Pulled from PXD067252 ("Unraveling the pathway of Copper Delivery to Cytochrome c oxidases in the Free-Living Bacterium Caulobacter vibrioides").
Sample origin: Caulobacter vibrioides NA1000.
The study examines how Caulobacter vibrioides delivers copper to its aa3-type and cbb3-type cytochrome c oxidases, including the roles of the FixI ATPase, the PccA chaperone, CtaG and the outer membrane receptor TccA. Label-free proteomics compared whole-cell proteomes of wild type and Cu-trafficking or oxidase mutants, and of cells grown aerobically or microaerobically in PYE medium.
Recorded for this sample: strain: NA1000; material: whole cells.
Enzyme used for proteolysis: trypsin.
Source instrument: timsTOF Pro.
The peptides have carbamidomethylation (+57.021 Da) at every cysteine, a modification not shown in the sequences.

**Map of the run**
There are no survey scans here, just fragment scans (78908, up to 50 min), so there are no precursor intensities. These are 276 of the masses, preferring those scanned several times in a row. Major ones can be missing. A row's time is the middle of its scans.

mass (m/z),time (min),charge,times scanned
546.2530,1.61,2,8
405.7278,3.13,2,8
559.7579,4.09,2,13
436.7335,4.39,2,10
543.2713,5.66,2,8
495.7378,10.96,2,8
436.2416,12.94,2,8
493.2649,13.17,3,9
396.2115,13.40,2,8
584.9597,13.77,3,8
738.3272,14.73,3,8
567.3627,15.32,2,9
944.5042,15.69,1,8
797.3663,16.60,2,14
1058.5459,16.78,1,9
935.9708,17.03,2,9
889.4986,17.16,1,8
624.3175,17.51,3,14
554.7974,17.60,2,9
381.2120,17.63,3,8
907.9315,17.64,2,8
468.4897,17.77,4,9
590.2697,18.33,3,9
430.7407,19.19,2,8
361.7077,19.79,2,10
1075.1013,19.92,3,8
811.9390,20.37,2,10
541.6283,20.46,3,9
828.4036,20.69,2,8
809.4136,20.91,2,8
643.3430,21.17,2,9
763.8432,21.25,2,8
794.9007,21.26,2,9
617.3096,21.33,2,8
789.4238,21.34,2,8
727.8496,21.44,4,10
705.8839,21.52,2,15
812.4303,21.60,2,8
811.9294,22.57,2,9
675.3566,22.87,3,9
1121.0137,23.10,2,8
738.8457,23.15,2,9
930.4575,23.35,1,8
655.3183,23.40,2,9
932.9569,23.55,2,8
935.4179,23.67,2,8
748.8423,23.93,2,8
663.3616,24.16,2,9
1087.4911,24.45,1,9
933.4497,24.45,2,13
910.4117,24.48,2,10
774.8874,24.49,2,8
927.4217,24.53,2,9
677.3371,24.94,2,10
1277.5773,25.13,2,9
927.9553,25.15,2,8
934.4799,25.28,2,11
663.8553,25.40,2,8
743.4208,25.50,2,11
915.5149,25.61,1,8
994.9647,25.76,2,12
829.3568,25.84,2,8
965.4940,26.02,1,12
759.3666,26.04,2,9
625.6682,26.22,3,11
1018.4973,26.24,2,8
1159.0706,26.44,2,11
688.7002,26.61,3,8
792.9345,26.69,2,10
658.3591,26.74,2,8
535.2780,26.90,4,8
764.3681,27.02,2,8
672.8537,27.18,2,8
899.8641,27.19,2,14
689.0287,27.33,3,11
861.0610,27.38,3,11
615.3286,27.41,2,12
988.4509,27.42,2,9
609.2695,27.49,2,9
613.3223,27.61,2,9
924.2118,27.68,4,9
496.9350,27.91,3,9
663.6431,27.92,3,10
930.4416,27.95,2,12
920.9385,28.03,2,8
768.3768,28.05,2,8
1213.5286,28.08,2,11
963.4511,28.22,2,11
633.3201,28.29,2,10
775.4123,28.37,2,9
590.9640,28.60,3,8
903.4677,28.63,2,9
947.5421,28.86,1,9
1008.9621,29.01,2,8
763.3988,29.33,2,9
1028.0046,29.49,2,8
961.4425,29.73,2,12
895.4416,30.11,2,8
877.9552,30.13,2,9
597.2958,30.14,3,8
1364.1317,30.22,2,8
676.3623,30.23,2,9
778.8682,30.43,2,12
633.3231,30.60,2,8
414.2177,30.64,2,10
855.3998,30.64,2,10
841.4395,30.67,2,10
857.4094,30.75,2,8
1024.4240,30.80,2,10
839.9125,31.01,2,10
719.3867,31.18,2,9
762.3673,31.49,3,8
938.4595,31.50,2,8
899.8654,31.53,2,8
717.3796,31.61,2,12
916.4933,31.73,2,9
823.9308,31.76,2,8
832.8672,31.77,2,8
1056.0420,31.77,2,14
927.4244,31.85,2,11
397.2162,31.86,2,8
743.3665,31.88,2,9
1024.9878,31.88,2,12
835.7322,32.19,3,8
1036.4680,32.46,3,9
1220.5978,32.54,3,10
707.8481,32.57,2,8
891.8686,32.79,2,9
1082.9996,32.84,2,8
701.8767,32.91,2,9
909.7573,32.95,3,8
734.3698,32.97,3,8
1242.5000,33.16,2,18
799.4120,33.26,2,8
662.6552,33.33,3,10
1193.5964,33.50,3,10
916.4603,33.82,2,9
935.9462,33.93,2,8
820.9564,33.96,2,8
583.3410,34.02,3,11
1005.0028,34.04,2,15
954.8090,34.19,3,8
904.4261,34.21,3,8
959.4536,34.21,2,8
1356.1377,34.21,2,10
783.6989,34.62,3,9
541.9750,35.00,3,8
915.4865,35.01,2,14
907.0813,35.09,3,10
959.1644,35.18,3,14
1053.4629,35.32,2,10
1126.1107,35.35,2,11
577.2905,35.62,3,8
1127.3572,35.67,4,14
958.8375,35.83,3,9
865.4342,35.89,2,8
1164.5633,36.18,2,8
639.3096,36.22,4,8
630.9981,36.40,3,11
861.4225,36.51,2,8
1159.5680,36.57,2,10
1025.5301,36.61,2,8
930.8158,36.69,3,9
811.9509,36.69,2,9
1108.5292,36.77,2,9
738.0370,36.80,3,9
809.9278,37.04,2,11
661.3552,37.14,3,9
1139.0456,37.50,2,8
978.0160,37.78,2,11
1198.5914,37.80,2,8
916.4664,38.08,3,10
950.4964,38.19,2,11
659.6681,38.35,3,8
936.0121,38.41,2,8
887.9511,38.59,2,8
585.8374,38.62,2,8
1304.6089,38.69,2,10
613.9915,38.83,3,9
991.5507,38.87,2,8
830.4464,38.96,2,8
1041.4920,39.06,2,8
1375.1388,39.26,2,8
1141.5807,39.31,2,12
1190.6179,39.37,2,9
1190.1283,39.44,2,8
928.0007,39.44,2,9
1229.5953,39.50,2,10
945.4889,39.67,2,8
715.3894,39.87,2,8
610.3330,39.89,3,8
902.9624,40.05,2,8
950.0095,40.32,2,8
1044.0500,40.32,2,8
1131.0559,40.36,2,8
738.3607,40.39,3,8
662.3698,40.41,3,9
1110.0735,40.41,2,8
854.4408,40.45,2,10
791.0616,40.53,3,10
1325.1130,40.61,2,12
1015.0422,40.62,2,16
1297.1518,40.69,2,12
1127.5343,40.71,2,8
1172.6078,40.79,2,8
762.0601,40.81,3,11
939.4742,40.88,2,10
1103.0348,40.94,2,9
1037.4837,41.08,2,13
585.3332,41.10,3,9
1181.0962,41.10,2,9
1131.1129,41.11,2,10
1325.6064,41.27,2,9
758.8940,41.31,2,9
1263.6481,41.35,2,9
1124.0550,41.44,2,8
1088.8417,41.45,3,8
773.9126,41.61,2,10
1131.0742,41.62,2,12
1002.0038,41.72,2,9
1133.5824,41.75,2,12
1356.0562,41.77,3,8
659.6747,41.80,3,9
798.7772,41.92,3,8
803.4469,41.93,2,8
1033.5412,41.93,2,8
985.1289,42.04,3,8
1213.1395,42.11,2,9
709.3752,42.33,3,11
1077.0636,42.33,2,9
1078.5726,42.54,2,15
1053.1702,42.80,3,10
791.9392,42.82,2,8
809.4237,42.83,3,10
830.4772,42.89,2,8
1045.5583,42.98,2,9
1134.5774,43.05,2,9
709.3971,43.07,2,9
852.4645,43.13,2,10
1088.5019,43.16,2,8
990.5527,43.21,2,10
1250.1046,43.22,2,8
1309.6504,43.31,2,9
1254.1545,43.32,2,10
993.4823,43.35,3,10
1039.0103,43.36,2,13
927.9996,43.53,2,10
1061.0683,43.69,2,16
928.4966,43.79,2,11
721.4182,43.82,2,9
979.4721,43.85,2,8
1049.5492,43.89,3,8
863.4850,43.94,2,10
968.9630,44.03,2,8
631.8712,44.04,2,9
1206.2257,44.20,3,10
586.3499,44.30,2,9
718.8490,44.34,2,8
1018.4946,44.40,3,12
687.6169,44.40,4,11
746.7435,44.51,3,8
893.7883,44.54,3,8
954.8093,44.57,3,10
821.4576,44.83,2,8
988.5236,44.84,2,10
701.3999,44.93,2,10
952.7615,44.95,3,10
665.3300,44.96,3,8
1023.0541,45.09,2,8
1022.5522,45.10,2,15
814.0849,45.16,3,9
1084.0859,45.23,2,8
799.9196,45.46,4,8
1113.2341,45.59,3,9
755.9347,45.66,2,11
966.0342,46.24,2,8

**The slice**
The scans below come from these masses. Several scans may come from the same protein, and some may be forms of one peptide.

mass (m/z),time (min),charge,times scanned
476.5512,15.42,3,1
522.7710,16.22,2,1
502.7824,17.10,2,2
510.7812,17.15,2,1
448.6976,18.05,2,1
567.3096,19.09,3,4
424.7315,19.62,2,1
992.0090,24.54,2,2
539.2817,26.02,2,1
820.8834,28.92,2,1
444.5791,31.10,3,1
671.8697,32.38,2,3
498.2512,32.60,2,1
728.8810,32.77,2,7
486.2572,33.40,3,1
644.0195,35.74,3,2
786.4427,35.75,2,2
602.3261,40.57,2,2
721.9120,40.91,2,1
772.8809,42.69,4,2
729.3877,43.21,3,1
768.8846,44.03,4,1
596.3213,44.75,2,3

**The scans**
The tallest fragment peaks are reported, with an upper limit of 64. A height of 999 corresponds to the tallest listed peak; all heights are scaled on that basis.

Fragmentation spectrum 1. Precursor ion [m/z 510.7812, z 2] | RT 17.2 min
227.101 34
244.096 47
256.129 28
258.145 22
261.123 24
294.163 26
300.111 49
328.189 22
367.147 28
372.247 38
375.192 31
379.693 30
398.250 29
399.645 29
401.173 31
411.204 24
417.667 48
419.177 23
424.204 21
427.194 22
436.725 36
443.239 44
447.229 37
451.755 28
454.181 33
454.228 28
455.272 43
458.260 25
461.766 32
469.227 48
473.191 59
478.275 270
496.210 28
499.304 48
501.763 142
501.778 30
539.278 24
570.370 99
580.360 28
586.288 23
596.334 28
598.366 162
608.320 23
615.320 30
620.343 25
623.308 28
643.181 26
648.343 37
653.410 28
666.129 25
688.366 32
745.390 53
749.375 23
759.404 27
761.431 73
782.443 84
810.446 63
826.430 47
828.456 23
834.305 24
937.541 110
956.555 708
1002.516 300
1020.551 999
Peptide call: RLQTVM(+15.99)EK - 0.90
Source protein: ATP-dependent protease ATPase subunit HslU (hslU, B8GW06)
Peak assignments:
1020.55,precursor
598.37,b5
570.37,a5
810.45,b7-64
745.39,b6
499.30,b4
501.78,precursor-18^2
398.25,b3
623.31,y5
580.36,b5-18
458.26,y4-64
258.15,y2-18

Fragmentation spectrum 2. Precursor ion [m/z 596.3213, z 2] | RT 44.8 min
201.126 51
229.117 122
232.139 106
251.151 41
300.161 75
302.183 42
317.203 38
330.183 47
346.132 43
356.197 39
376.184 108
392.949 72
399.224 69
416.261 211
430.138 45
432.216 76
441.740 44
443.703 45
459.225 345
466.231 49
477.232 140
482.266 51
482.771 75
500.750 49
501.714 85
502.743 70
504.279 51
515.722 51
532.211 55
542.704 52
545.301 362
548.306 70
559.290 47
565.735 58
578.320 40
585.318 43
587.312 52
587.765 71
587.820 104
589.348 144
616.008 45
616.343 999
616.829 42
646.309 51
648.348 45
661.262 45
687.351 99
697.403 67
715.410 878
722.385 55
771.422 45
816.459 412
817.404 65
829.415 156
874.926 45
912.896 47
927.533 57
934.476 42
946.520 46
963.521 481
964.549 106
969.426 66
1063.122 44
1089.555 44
Peptide call: DIFTVAEALGR - 0.99
Source protein: Tryptophan synthase beta chain (trpB, P12290)
Peak assignments:
616.34,y6
715.41,y7
963.52,y9
816.46,y8
545.30,y5
459.23,b4-18
416.26,y4
829.42,b8-18
477.23,b4
229.12,b2
376.18,b3
232.14,y2
300.16,y6-17^2
697.40,y7-18
587.31,precursor-18^2
201.13,a2
482.27,y9^2

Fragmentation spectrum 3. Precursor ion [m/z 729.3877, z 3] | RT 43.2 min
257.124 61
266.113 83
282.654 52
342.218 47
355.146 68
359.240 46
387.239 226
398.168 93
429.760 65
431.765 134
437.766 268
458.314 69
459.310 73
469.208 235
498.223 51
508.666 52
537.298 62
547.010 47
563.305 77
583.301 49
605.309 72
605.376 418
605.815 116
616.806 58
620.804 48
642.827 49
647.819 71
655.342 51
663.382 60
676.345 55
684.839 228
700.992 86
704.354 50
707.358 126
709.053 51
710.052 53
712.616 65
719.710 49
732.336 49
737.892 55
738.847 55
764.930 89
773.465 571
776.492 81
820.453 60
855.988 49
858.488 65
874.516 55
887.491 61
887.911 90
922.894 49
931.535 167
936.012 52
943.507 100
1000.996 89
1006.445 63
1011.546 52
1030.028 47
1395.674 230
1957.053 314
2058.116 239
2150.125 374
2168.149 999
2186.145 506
Peptide call: QTANALLHYGWGTPAFVLAR - 0.99
Source protein: Probable lipid II flippase MurJ (murJ, Q9AC04)
Peak assignments:
773.47,y7
605.38,y5
1957.05,y18
437.77,y8^2
2058.12,y19
469.21,b5-17
1395.67,b13-18
387.24,y7^2
931.54,y9
707.36,b13^2
943.51,y17^2
398.17,b4-17
647.82,b12-18^2
458.31,y4
257.12,ANA internal
737.89,y13^2
874.52,y8
342.22,y3-17
359.24,y3

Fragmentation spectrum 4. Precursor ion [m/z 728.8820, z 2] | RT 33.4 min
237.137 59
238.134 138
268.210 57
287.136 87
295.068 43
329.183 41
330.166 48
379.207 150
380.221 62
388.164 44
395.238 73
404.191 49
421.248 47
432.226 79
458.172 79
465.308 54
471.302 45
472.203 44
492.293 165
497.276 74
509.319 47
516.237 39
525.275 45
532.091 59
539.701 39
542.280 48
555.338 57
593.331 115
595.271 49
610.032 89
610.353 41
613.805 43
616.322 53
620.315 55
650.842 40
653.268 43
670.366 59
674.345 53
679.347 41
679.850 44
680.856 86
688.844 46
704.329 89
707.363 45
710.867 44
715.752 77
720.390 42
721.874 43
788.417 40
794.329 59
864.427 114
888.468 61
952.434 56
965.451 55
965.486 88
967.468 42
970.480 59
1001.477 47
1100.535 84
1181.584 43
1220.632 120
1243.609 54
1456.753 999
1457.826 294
Peptide call: VHAAITSAIEGMTR - 0.99
Source protein: EcsC family protein (CCNA_01786, A0A0H3CAB3)
Peak assignments:
1456.75,precursor
492.29,b5
379.21,b4
1220.63,y12
593.33,b6
864.43,y8
965.49,y9
497.28,b10^2
237.14,b2
679.85,y13^2 13C
1181.58,b12
679.35,y13^2

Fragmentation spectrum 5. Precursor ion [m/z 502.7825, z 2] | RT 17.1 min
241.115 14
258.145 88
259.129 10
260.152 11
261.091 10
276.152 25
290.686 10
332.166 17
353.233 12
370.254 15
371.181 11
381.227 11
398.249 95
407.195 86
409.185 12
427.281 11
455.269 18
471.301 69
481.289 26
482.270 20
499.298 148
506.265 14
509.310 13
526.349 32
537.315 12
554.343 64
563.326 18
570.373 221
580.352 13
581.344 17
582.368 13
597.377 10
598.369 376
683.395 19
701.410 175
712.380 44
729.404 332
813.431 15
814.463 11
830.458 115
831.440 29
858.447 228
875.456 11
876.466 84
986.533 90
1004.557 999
Relative to scan 1, this peptide measures about 16.00 Da lighter. Recurring here: that scan's b3, b4 and b5. Moved by the same mass: scan 1's b6 to 729.40.
Peptide call: RLQTVMEK - 0.99
Source protein: ATP-dependent protease ATPase subunit HslU (hslU, B8GW06)
Peak assignments:
1004.56,precursor
598.37,b5
729.40,b6
858.45,b7
570.37,a5
701.41,a6
499.30,b4
830.46,a7
398.25,b3
258.15,y2-18
407.20,y3
471.30,a4
712.38,b6-17
481.29,b4-18
276.15,y2
482.27,b4-17
581.34,b5-17
332.17,TVM internal
370.25,a3
506.27,y4
580.35,b5-18
381.23,b3-17
261.09,ME internal
259.13,y2-17

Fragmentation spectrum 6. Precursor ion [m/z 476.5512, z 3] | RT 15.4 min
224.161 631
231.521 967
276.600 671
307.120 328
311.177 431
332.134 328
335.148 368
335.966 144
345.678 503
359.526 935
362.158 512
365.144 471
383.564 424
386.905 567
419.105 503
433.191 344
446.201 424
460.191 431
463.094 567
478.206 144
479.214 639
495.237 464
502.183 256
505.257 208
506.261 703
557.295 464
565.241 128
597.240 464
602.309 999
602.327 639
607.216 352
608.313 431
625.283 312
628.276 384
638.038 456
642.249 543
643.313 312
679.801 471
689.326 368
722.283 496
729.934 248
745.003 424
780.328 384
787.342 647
Peptide call: QGHTAEDSPGLCR - 0.90
Source protein: Pyrazinamidase/nicotinamidase (CCNA_01228, A0A0H3C612)
Peak assignments:
602.31,y5
787.34,y7-17
722.28,b7-17
495.24,b5
335.15,y2
689.33,y6
505.26,y4
478.21,b5-17

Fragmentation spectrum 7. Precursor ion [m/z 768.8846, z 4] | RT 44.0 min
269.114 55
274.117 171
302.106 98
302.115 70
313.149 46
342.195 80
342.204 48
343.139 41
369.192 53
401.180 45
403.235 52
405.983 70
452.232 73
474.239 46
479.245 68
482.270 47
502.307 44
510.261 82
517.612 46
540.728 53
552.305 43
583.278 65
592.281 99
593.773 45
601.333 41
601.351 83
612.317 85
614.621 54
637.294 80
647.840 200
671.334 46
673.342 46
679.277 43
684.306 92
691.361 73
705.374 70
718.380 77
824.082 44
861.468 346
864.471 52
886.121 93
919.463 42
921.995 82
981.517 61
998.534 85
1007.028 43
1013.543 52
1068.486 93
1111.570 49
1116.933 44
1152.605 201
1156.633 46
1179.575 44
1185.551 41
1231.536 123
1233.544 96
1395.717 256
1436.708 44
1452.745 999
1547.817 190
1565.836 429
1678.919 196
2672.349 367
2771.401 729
Peptide call: DWVTNVHDTYYLIGTAAGPHPYPVMVR - 0.99
Source protein: Tryptophan synthase beta chain (trpB, P12290)
Peak assignments:
1452.75,y14
2771.40,y25
1565.84,y15
2672.35,y24
861.47,y7
1395.72,y13
1152.61,y10
647.84,y12^2
1678.92,y16
1547.82,y15-18
274.12,a2
1231.54,b10
1068.49,b9
998.53,y8
612.32,y11^2
601.35,y5
691.36,PHPYPV internal
302.12,b2
401.18,b3
1179.58,y21^2

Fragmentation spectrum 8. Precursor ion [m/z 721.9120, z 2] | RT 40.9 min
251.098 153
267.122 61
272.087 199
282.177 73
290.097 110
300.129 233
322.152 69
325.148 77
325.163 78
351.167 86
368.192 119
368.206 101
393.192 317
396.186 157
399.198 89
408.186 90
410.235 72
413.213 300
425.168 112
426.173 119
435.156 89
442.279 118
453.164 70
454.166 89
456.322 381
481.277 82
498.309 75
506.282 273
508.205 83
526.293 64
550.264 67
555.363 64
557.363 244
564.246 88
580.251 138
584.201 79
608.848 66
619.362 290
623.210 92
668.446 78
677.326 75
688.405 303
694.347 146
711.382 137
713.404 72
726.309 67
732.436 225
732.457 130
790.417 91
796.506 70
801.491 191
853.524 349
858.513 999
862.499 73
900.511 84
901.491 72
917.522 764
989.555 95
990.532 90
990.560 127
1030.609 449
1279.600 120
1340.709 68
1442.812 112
Peptide call: INNALGQILLAM(+15.99)R - 0.99
Source protein: Tryptophan synthase beta chain (trpB, P12290)
Peak assignments:
917.52,y8
1030.61,y9
853.52,y8-64
393.19,y3
413.21,b4
619.36,y5
506.28,y4
300.13,NNA internal
732.44,y6
396.19,b4-17
694.35,b7-17
711.38,b7
442.28,y4-64
1442.81,precursor
900.51,y8-17
668.45,y6-64
325.15,b3-17
713.40,precursor-17^2
796.51,y7-64
322.15,y2
526.29,b5
555.36,y5-64
Probable co-eluting peptide: SSDYMGLMTPVLK (2+, m/z 721.36): b3 290.10, b4 453.16, y5 557.36, b5 584.20, y6 688.41, y7 801.49, y8 858.51, y9 989.56

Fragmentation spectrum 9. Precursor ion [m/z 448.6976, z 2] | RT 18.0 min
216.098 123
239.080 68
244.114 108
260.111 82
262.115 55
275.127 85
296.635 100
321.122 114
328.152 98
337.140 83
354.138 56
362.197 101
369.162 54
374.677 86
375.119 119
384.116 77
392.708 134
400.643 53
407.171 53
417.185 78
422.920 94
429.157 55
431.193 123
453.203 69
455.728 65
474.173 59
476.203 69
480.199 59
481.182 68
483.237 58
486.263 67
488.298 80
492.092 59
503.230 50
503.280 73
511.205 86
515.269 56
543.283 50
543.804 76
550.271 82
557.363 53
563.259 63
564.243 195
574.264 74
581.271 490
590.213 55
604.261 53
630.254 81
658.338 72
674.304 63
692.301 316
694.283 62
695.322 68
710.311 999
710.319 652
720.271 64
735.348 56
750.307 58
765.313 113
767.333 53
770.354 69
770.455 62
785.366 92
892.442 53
Peptide call: unknown

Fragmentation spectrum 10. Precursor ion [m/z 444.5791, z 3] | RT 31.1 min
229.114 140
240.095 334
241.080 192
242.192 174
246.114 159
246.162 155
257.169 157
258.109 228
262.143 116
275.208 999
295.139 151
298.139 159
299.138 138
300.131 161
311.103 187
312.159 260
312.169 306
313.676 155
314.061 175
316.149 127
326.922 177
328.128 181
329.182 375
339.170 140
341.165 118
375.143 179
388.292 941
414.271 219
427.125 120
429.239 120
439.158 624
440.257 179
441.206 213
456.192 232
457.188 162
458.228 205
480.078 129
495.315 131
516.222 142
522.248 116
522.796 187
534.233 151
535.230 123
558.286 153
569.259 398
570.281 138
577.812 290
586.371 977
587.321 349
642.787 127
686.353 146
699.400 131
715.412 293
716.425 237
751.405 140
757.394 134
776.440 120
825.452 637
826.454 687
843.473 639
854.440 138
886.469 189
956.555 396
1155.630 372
Peptide call: no confident match

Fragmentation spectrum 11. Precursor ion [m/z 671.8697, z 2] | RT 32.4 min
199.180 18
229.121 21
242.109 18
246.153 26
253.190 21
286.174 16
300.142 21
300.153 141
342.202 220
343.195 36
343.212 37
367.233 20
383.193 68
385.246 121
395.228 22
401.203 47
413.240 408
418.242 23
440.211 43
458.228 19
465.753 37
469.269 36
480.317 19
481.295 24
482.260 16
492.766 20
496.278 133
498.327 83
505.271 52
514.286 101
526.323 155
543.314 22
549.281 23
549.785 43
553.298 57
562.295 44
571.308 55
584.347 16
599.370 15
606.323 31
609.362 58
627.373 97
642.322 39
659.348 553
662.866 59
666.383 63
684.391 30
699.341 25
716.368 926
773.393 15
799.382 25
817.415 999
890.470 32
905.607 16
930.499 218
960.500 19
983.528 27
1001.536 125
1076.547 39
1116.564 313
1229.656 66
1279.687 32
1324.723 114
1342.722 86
Peptide call: ILDALTGPGSTAAR - 0.99
Source protein: ATP-dependent protease ATPase subunit HslU (hslU, B8GW06)
Peak assignments:
817.42,y9
716.37,y8
659.35,y7
413.24,b4
1116.56,y12
342.20,b3
930.50,y10
526.32,b5
300.15,LDA internal
1001.54,y11
385.25,a4
627.37,b6
498.33,a5
1229.66,y13
666.38,b7-18
662.87,precursor-18^2
609.36,b6-18
505.27,y5
401.20,DALT internal
562.30,y6
549.79,y12-18^2
642.32,y7-17
465.75,y10^2
343.20,ALTG internal
606.32,y13-18^2
684.39,b7
983.53,y11-18
246.15,y2
699.34,y8-17
418.24,y4
395.23,b4-18
199.18,a2
286.17,ALT internal

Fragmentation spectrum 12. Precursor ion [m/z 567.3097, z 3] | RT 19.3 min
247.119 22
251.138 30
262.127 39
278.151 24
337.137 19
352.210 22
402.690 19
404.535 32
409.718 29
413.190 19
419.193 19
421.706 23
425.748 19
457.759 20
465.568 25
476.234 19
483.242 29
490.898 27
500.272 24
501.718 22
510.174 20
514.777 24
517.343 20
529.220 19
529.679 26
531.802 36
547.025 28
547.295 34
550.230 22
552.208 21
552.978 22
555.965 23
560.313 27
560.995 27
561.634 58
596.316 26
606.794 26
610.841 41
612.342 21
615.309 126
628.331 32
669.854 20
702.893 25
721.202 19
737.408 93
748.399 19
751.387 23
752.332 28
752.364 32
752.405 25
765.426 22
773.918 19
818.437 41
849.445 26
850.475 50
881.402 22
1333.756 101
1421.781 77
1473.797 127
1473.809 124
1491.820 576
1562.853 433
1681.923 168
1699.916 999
Peptide call: HAASLTGGRPGVLHGNR - 0.99
Source protein: Tryptophan synthase beta chain (trpB, P12290)
Peak assignments:
1699.92,precursor
1491.82,y15
1562.85,y16
1473.81,y15-18
1333.76,y13
737.41,y15-18^2
561.63,precursor-17^3
610.84,y12^2
262.13,b3-18
531.80,y10^2
483.24,y4
560.31,y11^2
596.32,y5
752.41,y7

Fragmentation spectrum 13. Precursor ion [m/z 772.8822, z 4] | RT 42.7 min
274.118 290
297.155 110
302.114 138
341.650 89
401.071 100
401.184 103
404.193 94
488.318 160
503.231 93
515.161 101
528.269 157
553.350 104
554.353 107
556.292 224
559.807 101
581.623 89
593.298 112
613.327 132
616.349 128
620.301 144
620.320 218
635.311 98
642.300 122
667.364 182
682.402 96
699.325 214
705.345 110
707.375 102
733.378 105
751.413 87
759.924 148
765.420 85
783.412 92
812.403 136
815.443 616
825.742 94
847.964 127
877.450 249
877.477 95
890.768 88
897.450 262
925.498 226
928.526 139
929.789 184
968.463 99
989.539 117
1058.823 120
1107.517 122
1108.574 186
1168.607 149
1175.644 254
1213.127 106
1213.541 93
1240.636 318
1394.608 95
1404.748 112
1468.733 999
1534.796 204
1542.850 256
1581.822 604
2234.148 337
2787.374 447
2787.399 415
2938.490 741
Relative to scan 7, the neutral mass is about 15.99 Da heavier. Shared peaks include scan 7's b2 and b3. Shifted by that mass, divided by the ion's charge: scan 7's y10 to 1168.61, y11^2 to 620.32, y14 to 1468.73, y15 to 1581.82, y25 to 2787.40.
Peptide call: DWVTNVHDTYYLIGTAAGPHPYPVM(+15.99)VR - 0.90
Source protein: Tryptophan synthase beta chain (trpB, P12290)
Peak assignments:
1468.73,y14
1581.82,y15
2787.40,y25
274.12,a2
556.29,y9^2
620.32,y11^2
1168.61,y10
302.11,b2
847.96,y16^2
1404.75,y14-64
297.16,AAGP internal
553.35,y5-64
401.18,b3
1394.61,b11
404.19,y3-17
1213.54,b10-18

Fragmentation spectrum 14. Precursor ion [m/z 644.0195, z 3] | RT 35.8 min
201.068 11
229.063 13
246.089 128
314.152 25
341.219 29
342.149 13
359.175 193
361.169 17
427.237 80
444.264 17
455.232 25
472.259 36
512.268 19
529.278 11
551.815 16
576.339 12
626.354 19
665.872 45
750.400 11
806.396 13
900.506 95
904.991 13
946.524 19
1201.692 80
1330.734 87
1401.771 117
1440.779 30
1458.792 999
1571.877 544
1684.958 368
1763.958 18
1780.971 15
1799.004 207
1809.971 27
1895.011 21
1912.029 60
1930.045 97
Peptide call: MNLLGAEVRPVSSGTGTLK - 0.99
Source protein: Tryptophan synthase beta chain (trpB, P12290)
Peak assignments:
1458.79,y15
1571.88,y16
1684.96,y17
1799.00,y18
359.18,b3
246.09,b2
1401.77,y14
1930.05,precursor
1330.73,y13
1201.69,y12
665.87,y13^2
472.26,b4
1440.78,y15-18
341.22,NLL internal
455.23,b4-17
946.52,y10
444.26,a4
551.82,y11^2
229.06,b2-17
342.15,b3-17
576.34,y6
529.28,b5
750.40,y8

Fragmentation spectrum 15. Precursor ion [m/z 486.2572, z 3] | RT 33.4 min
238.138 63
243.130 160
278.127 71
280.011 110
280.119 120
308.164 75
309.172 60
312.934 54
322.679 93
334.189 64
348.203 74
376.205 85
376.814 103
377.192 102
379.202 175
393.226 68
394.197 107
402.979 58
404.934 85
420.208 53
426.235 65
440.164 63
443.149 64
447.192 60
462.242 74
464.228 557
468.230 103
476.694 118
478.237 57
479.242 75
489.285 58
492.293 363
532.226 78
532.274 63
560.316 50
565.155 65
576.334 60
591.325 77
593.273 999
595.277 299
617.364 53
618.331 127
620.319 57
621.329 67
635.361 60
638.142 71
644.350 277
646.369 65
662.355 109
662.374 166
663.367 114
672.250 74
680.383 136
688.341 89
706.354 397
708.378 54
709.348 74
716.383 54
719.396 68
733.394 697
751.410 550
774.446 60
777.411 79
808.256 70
Peptide call: VHAAITSAIEGMTR - 0.90
Source protein: EcsC family protein (CCNA_01786, A0A0H3CAB3)
Peak assignments:
593.27,y5
733.39,b8-18
464.23,y4
751.41,b8
706.35,y6
492.29,b5
379.20,b4
680.38,b7
662.36,b7-18
688.34,y6-18
376.21,b8^2
393.23,HAAI internal

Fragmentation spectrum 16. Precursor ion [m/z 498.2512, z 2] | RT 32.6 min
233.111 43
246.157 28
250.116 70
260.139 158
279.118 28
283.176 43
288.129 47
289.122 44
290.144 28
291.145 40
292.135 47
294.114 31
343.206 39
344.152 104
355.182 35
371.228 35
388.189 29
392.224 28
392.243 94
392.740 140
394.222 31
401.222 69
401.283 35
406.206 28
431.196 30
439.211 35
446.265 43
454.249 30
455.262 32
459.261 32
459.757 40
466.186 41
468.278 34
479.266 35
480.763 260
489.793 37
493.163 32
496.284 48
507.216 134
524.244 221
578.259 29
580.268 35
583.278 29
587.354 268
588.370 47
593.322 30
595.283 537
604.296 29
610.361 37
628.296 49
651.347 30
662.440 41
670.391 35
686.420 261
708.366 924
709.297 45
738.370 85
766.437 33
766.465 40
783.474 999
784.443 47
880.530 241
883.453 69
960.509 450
Peptide call: TWLAYADR - 0.98
Source protein: Probable lipid II flippase MurJ (murJ, Q9AC04)
Peak assignments:
708.37,y6
595.28,y5
524.24,y4
260.14,a2
507.22,y4-17
344.15,y3-17
401.22,b3
288.13,b2
439.21,y7-17^2
454.25,b4-18
578.26,y5-17
290.14,y2
Probable co-eluting peptide: NPPVGELLR (2+, m/z 497.79): y3 401.28, y5 587.35, y6 686.42, y7 783.47

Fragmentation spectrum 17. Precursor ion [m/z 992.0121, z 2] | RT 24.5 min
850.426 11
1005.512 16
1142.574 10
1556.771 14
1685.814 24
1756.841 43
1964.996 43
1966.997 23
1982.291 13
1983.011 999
Peptide call: IIAETGAGQHGVATATVCAR - 0.90
Source protein: Tryptophan synthase beta chain (trpB, P12290)
Peak assignments:
1983.01,precursor
1756.84,y18
1685.81,y17
1005.51,y10
1556.77,y16
1142.57,y11

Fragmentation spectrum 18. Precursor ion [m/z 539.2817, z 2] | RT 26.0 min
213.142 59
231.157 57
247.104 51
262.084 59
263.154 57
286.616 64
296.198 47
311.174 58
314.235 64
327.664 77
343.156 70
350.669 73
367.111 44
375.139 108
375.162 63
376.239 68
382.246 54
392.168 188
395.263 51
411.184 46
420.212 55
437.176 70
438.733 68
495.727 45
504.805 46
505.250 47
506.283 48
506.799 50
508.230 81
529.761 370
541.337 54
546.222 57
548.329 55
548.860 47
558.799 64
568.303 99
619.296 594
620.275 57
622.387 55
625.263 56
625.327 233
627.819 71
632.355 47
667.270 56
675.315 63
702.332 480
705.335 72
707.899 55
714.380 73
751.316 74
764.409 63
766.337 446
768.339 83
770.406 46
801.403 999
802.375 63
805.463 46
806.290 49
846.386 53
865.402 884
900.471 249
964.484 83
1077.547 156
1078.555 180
Peptide call: IVVM(+15.99)NLCGR - 0.99
Source protein: Tryptophan synthase beta chain (trpB, P12290)
Peak assignments:
801.40,y7-64
865.40,y7
619.30,y5
702.33,y6-64
766.34,y6
900.47,y8-64
392.17,y3
1078.56,precursor 13C
1077.55,precursor
375.14,y3-17
964.48,y8
375.16,y6-17^2
622.39,b6-64
395.26,b4-64
505.25,y4

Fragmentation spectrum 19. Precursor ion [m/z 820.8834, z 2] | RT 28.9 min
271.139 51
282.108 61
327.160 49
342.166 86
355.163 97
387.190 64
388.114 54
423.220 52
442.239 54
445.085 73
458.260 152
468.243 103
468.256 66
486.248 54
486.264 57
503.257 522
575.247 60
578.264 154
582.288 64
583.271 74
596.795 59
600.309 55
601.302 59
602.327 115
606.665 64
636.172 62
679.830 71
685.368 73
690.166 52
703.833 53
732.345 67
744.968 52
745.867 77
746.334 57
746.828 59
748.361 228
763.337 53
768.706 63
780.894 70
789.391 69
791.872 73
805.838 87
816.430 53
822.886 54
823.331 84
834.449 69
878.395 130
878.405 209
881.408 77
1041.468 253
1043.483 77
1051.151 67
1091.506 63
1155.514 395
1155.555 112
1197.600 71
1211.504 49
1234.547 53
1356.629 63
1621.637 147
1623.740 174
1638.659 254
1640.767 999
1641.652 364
Peptide call: LGDTVNYEM(+15.99)VGEAAR - 0.90
Source protein: 7,8-dihydroneopterin aldolase (CCNA_00421, A0A0H3C4M3)
Peak assignments:
1640.77,precursor
503.26,y5
1155.51,y10
1041.47,y9
878.41,y8
578.26,y10^2
602.33,y6
468.24,b5-18
583.27,b6-17
685.37,y7-64
732.35,y7-17
387.19,b4
582.29,b6-18
746.33,b7-17

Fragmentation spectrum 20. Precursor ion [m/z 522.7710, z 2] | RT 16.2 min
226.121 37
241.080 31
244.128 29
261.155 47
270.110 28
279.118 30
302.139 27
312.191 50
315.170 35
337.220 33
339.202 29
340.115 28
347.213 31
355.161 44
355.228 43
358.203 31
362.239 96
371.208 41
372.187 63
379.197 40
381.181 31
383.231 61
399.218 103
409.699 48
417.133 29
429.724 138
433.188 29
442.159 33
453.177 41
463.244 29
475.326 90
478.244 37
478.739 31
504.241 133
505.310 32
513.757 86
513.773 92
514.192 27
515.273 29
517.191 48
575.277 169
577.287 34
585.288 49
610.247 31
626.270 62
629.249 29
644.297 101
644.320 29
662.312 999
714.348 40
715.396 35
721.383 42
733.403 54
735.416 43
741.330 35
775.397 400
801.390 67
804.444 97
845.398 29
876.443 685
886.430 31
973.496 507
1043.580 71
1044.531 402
Peptide call: APTISADQNK - 0.99
Source protein: Uncharacterized protein (CCNA_02030, A0A0H3C9N2)
Peak assignments:
662.31,y6
876.44,y8
973.50,y9
1044.53,precursor
775.40,y7
575.28,y5
429.72,y8-18^2
504.24,y4
644.30,y6-18
372.19,y3-17
383.23,b4
312.19,PTI internal
585.29,PTISAD internal
261.16,y2
379.20,y7-18^2
478.24,y9-18^2
478.74,y9-17^2
244.13,y2-17

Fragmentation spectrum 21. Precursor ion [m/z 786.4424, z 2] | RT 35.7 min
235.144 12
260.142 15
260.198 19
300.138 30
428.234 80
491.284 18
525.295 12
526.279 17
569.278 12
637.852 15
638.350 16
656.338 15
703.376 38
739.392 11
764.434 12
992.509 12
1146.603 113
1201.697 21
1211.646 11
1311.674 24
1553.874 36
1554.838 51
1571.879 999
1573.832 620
Peptide call: LGAEVRPVSSGTGTLK - 0.60
Source protein: Tryptophan synthase beta chain (trpB, P12290), if the peptide is right
Peak assignments:
1571.88,precursor
1201.70,y12
260.20,y2
1211.65,b13

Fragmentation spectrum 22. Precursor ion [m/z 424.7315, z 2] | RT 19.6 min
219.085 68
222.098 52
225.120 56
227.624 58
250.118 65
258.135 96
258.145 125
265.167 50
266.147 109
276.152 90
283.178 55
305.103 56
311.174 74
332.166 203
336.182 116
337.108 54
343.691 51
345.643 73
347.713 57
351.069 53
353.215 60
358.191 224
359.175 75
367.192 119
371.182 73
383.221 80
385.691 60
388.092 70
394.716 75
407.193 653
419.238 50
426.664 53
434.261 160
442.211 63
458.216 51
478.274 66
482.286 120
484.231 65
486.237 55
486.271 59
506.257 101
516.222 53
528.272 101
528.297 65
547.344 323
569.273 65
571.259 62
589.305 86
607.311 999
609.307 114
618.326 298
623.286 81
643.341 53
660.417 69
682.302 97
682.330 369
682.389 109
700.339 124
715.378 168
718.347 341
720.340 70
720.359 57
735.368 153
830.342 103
Relative to scan 5, this peptide measures about 156.10 Da lighter. Recurring here: that scan's y2, y3 and y4.
Peptide call: LQTVMEK - 0.99
Source protein: ATP-dependent protease ATPase subunit HslU (hslU, B8GW06)
Peak assignments:
607.31,y5
407.19,y3
718.35,y6-17
735.37,y6
258.15,y2-18
506.26,y4
276.15,y2
589.31,y5-18
359.18,y6-18^2
225.12,b2-17

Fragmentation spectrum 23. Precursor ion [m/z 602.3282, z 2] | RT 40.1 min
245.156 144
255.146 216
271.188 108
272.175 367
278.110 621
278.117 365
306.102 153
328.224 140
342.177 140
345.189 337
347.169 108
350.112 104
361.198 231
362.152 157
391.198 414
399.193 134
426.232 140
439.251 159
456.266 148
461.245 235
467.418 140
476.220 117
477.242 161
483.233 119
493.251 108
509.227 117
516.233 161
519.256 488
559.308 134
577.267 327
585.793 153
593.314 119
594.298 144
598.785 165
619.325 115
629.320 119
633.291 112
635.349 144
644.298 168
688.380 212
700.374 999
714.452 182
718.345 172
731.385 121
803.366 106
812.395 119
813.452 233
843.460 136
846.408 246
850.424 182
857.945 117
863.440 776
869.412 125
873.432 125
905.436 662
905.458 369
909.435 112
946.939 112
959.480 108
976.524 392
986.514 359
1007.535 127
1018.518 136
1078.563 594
Peptide call: no reliable match

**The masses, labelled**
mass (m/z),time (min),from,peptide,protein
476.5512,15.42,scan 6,QGHTAEDSPGLCR,Pyrazinamidase/nicotinamidase (A0A0H3C612)
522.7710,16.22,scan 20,APTISADQNK,Uncharacterized protein (A0A0H3C9N2)
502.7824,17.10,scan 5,RLQTVMEK,hslU
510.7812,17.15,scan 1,RLQTVM(+15.99)EK,hslU
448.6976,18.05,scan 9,no label,-
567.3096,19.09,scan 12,HAASLTGGRPGVLHGNR,trpB
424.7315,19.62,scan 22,LQTVMEK,hslU
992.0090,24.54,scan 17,IIAETGAGQHGVATATVCAR,trpB
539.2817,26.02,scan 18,IVVM(+15.99)NLCGR,trpB
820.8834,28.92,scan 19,LGDTVNYEM(+15.99)VGEAAR,"7,8-dihydroneopterin aldolase (A0A0H3C4M3)"
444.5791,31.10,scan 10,no label,-
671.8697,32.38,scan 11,ILDALTGPGSTAAR,hslU
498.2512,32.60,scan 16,TWLAYADR,murJ
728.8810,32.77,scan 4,VHAAITSAIEGMTR,EcsC family protein (A0A0H3CAB3)
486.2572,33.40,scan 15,VHAAITSAIEGMTR,EcsC family protein (A0A0H3CAB3)
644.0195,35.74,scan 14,MNLLGAEVRPVSSGTGTLK,trpB
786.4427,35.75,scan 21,LGAEVRPVSSGTGTLK (uncertain),"trpB, if the peptide is right"
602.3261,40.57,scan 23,no label,-
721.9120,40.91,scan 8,INNALGQILLAM(+15.99)R,trpB
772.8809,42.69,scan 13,DWVTNVHDTYYLIGTAAGPHPYPVM(+15.99)VR,trpB
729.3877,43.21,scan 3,QTANALLHYGWGTPAFVLAR,murJ
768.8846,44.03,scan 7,DWVTNVHDTYYLIGTAAGPHPYPVMVR,trpB
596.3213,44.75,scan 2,DIFTVAEALGR,trpB

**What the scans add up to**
- Scans 1, 5, 11 and 22: 3 peptides of ATP-dependent protease ATPase subunit HslU (hslU, B8GW06). These scans cover residues 131-144 and 381-388 of its 430 residues.
- Scans 2, 7, 8, 12, 13, 14, 17 and 18: 7 peptides of Tryptophan synthase beta chain (trpB, P12290). These scans cover residues 100-112, 118-137, 161-179, 188-214, 279-295, 382-390 and 394-404 of its 406 residues. Scan 21 may belong here too.
- Scans 3 and 16: 2 peptides of Probable lipid II flippase MurJ (murJ, Q9AC04). These scans cover residues 291-298 and 377-396 of its 550 residues.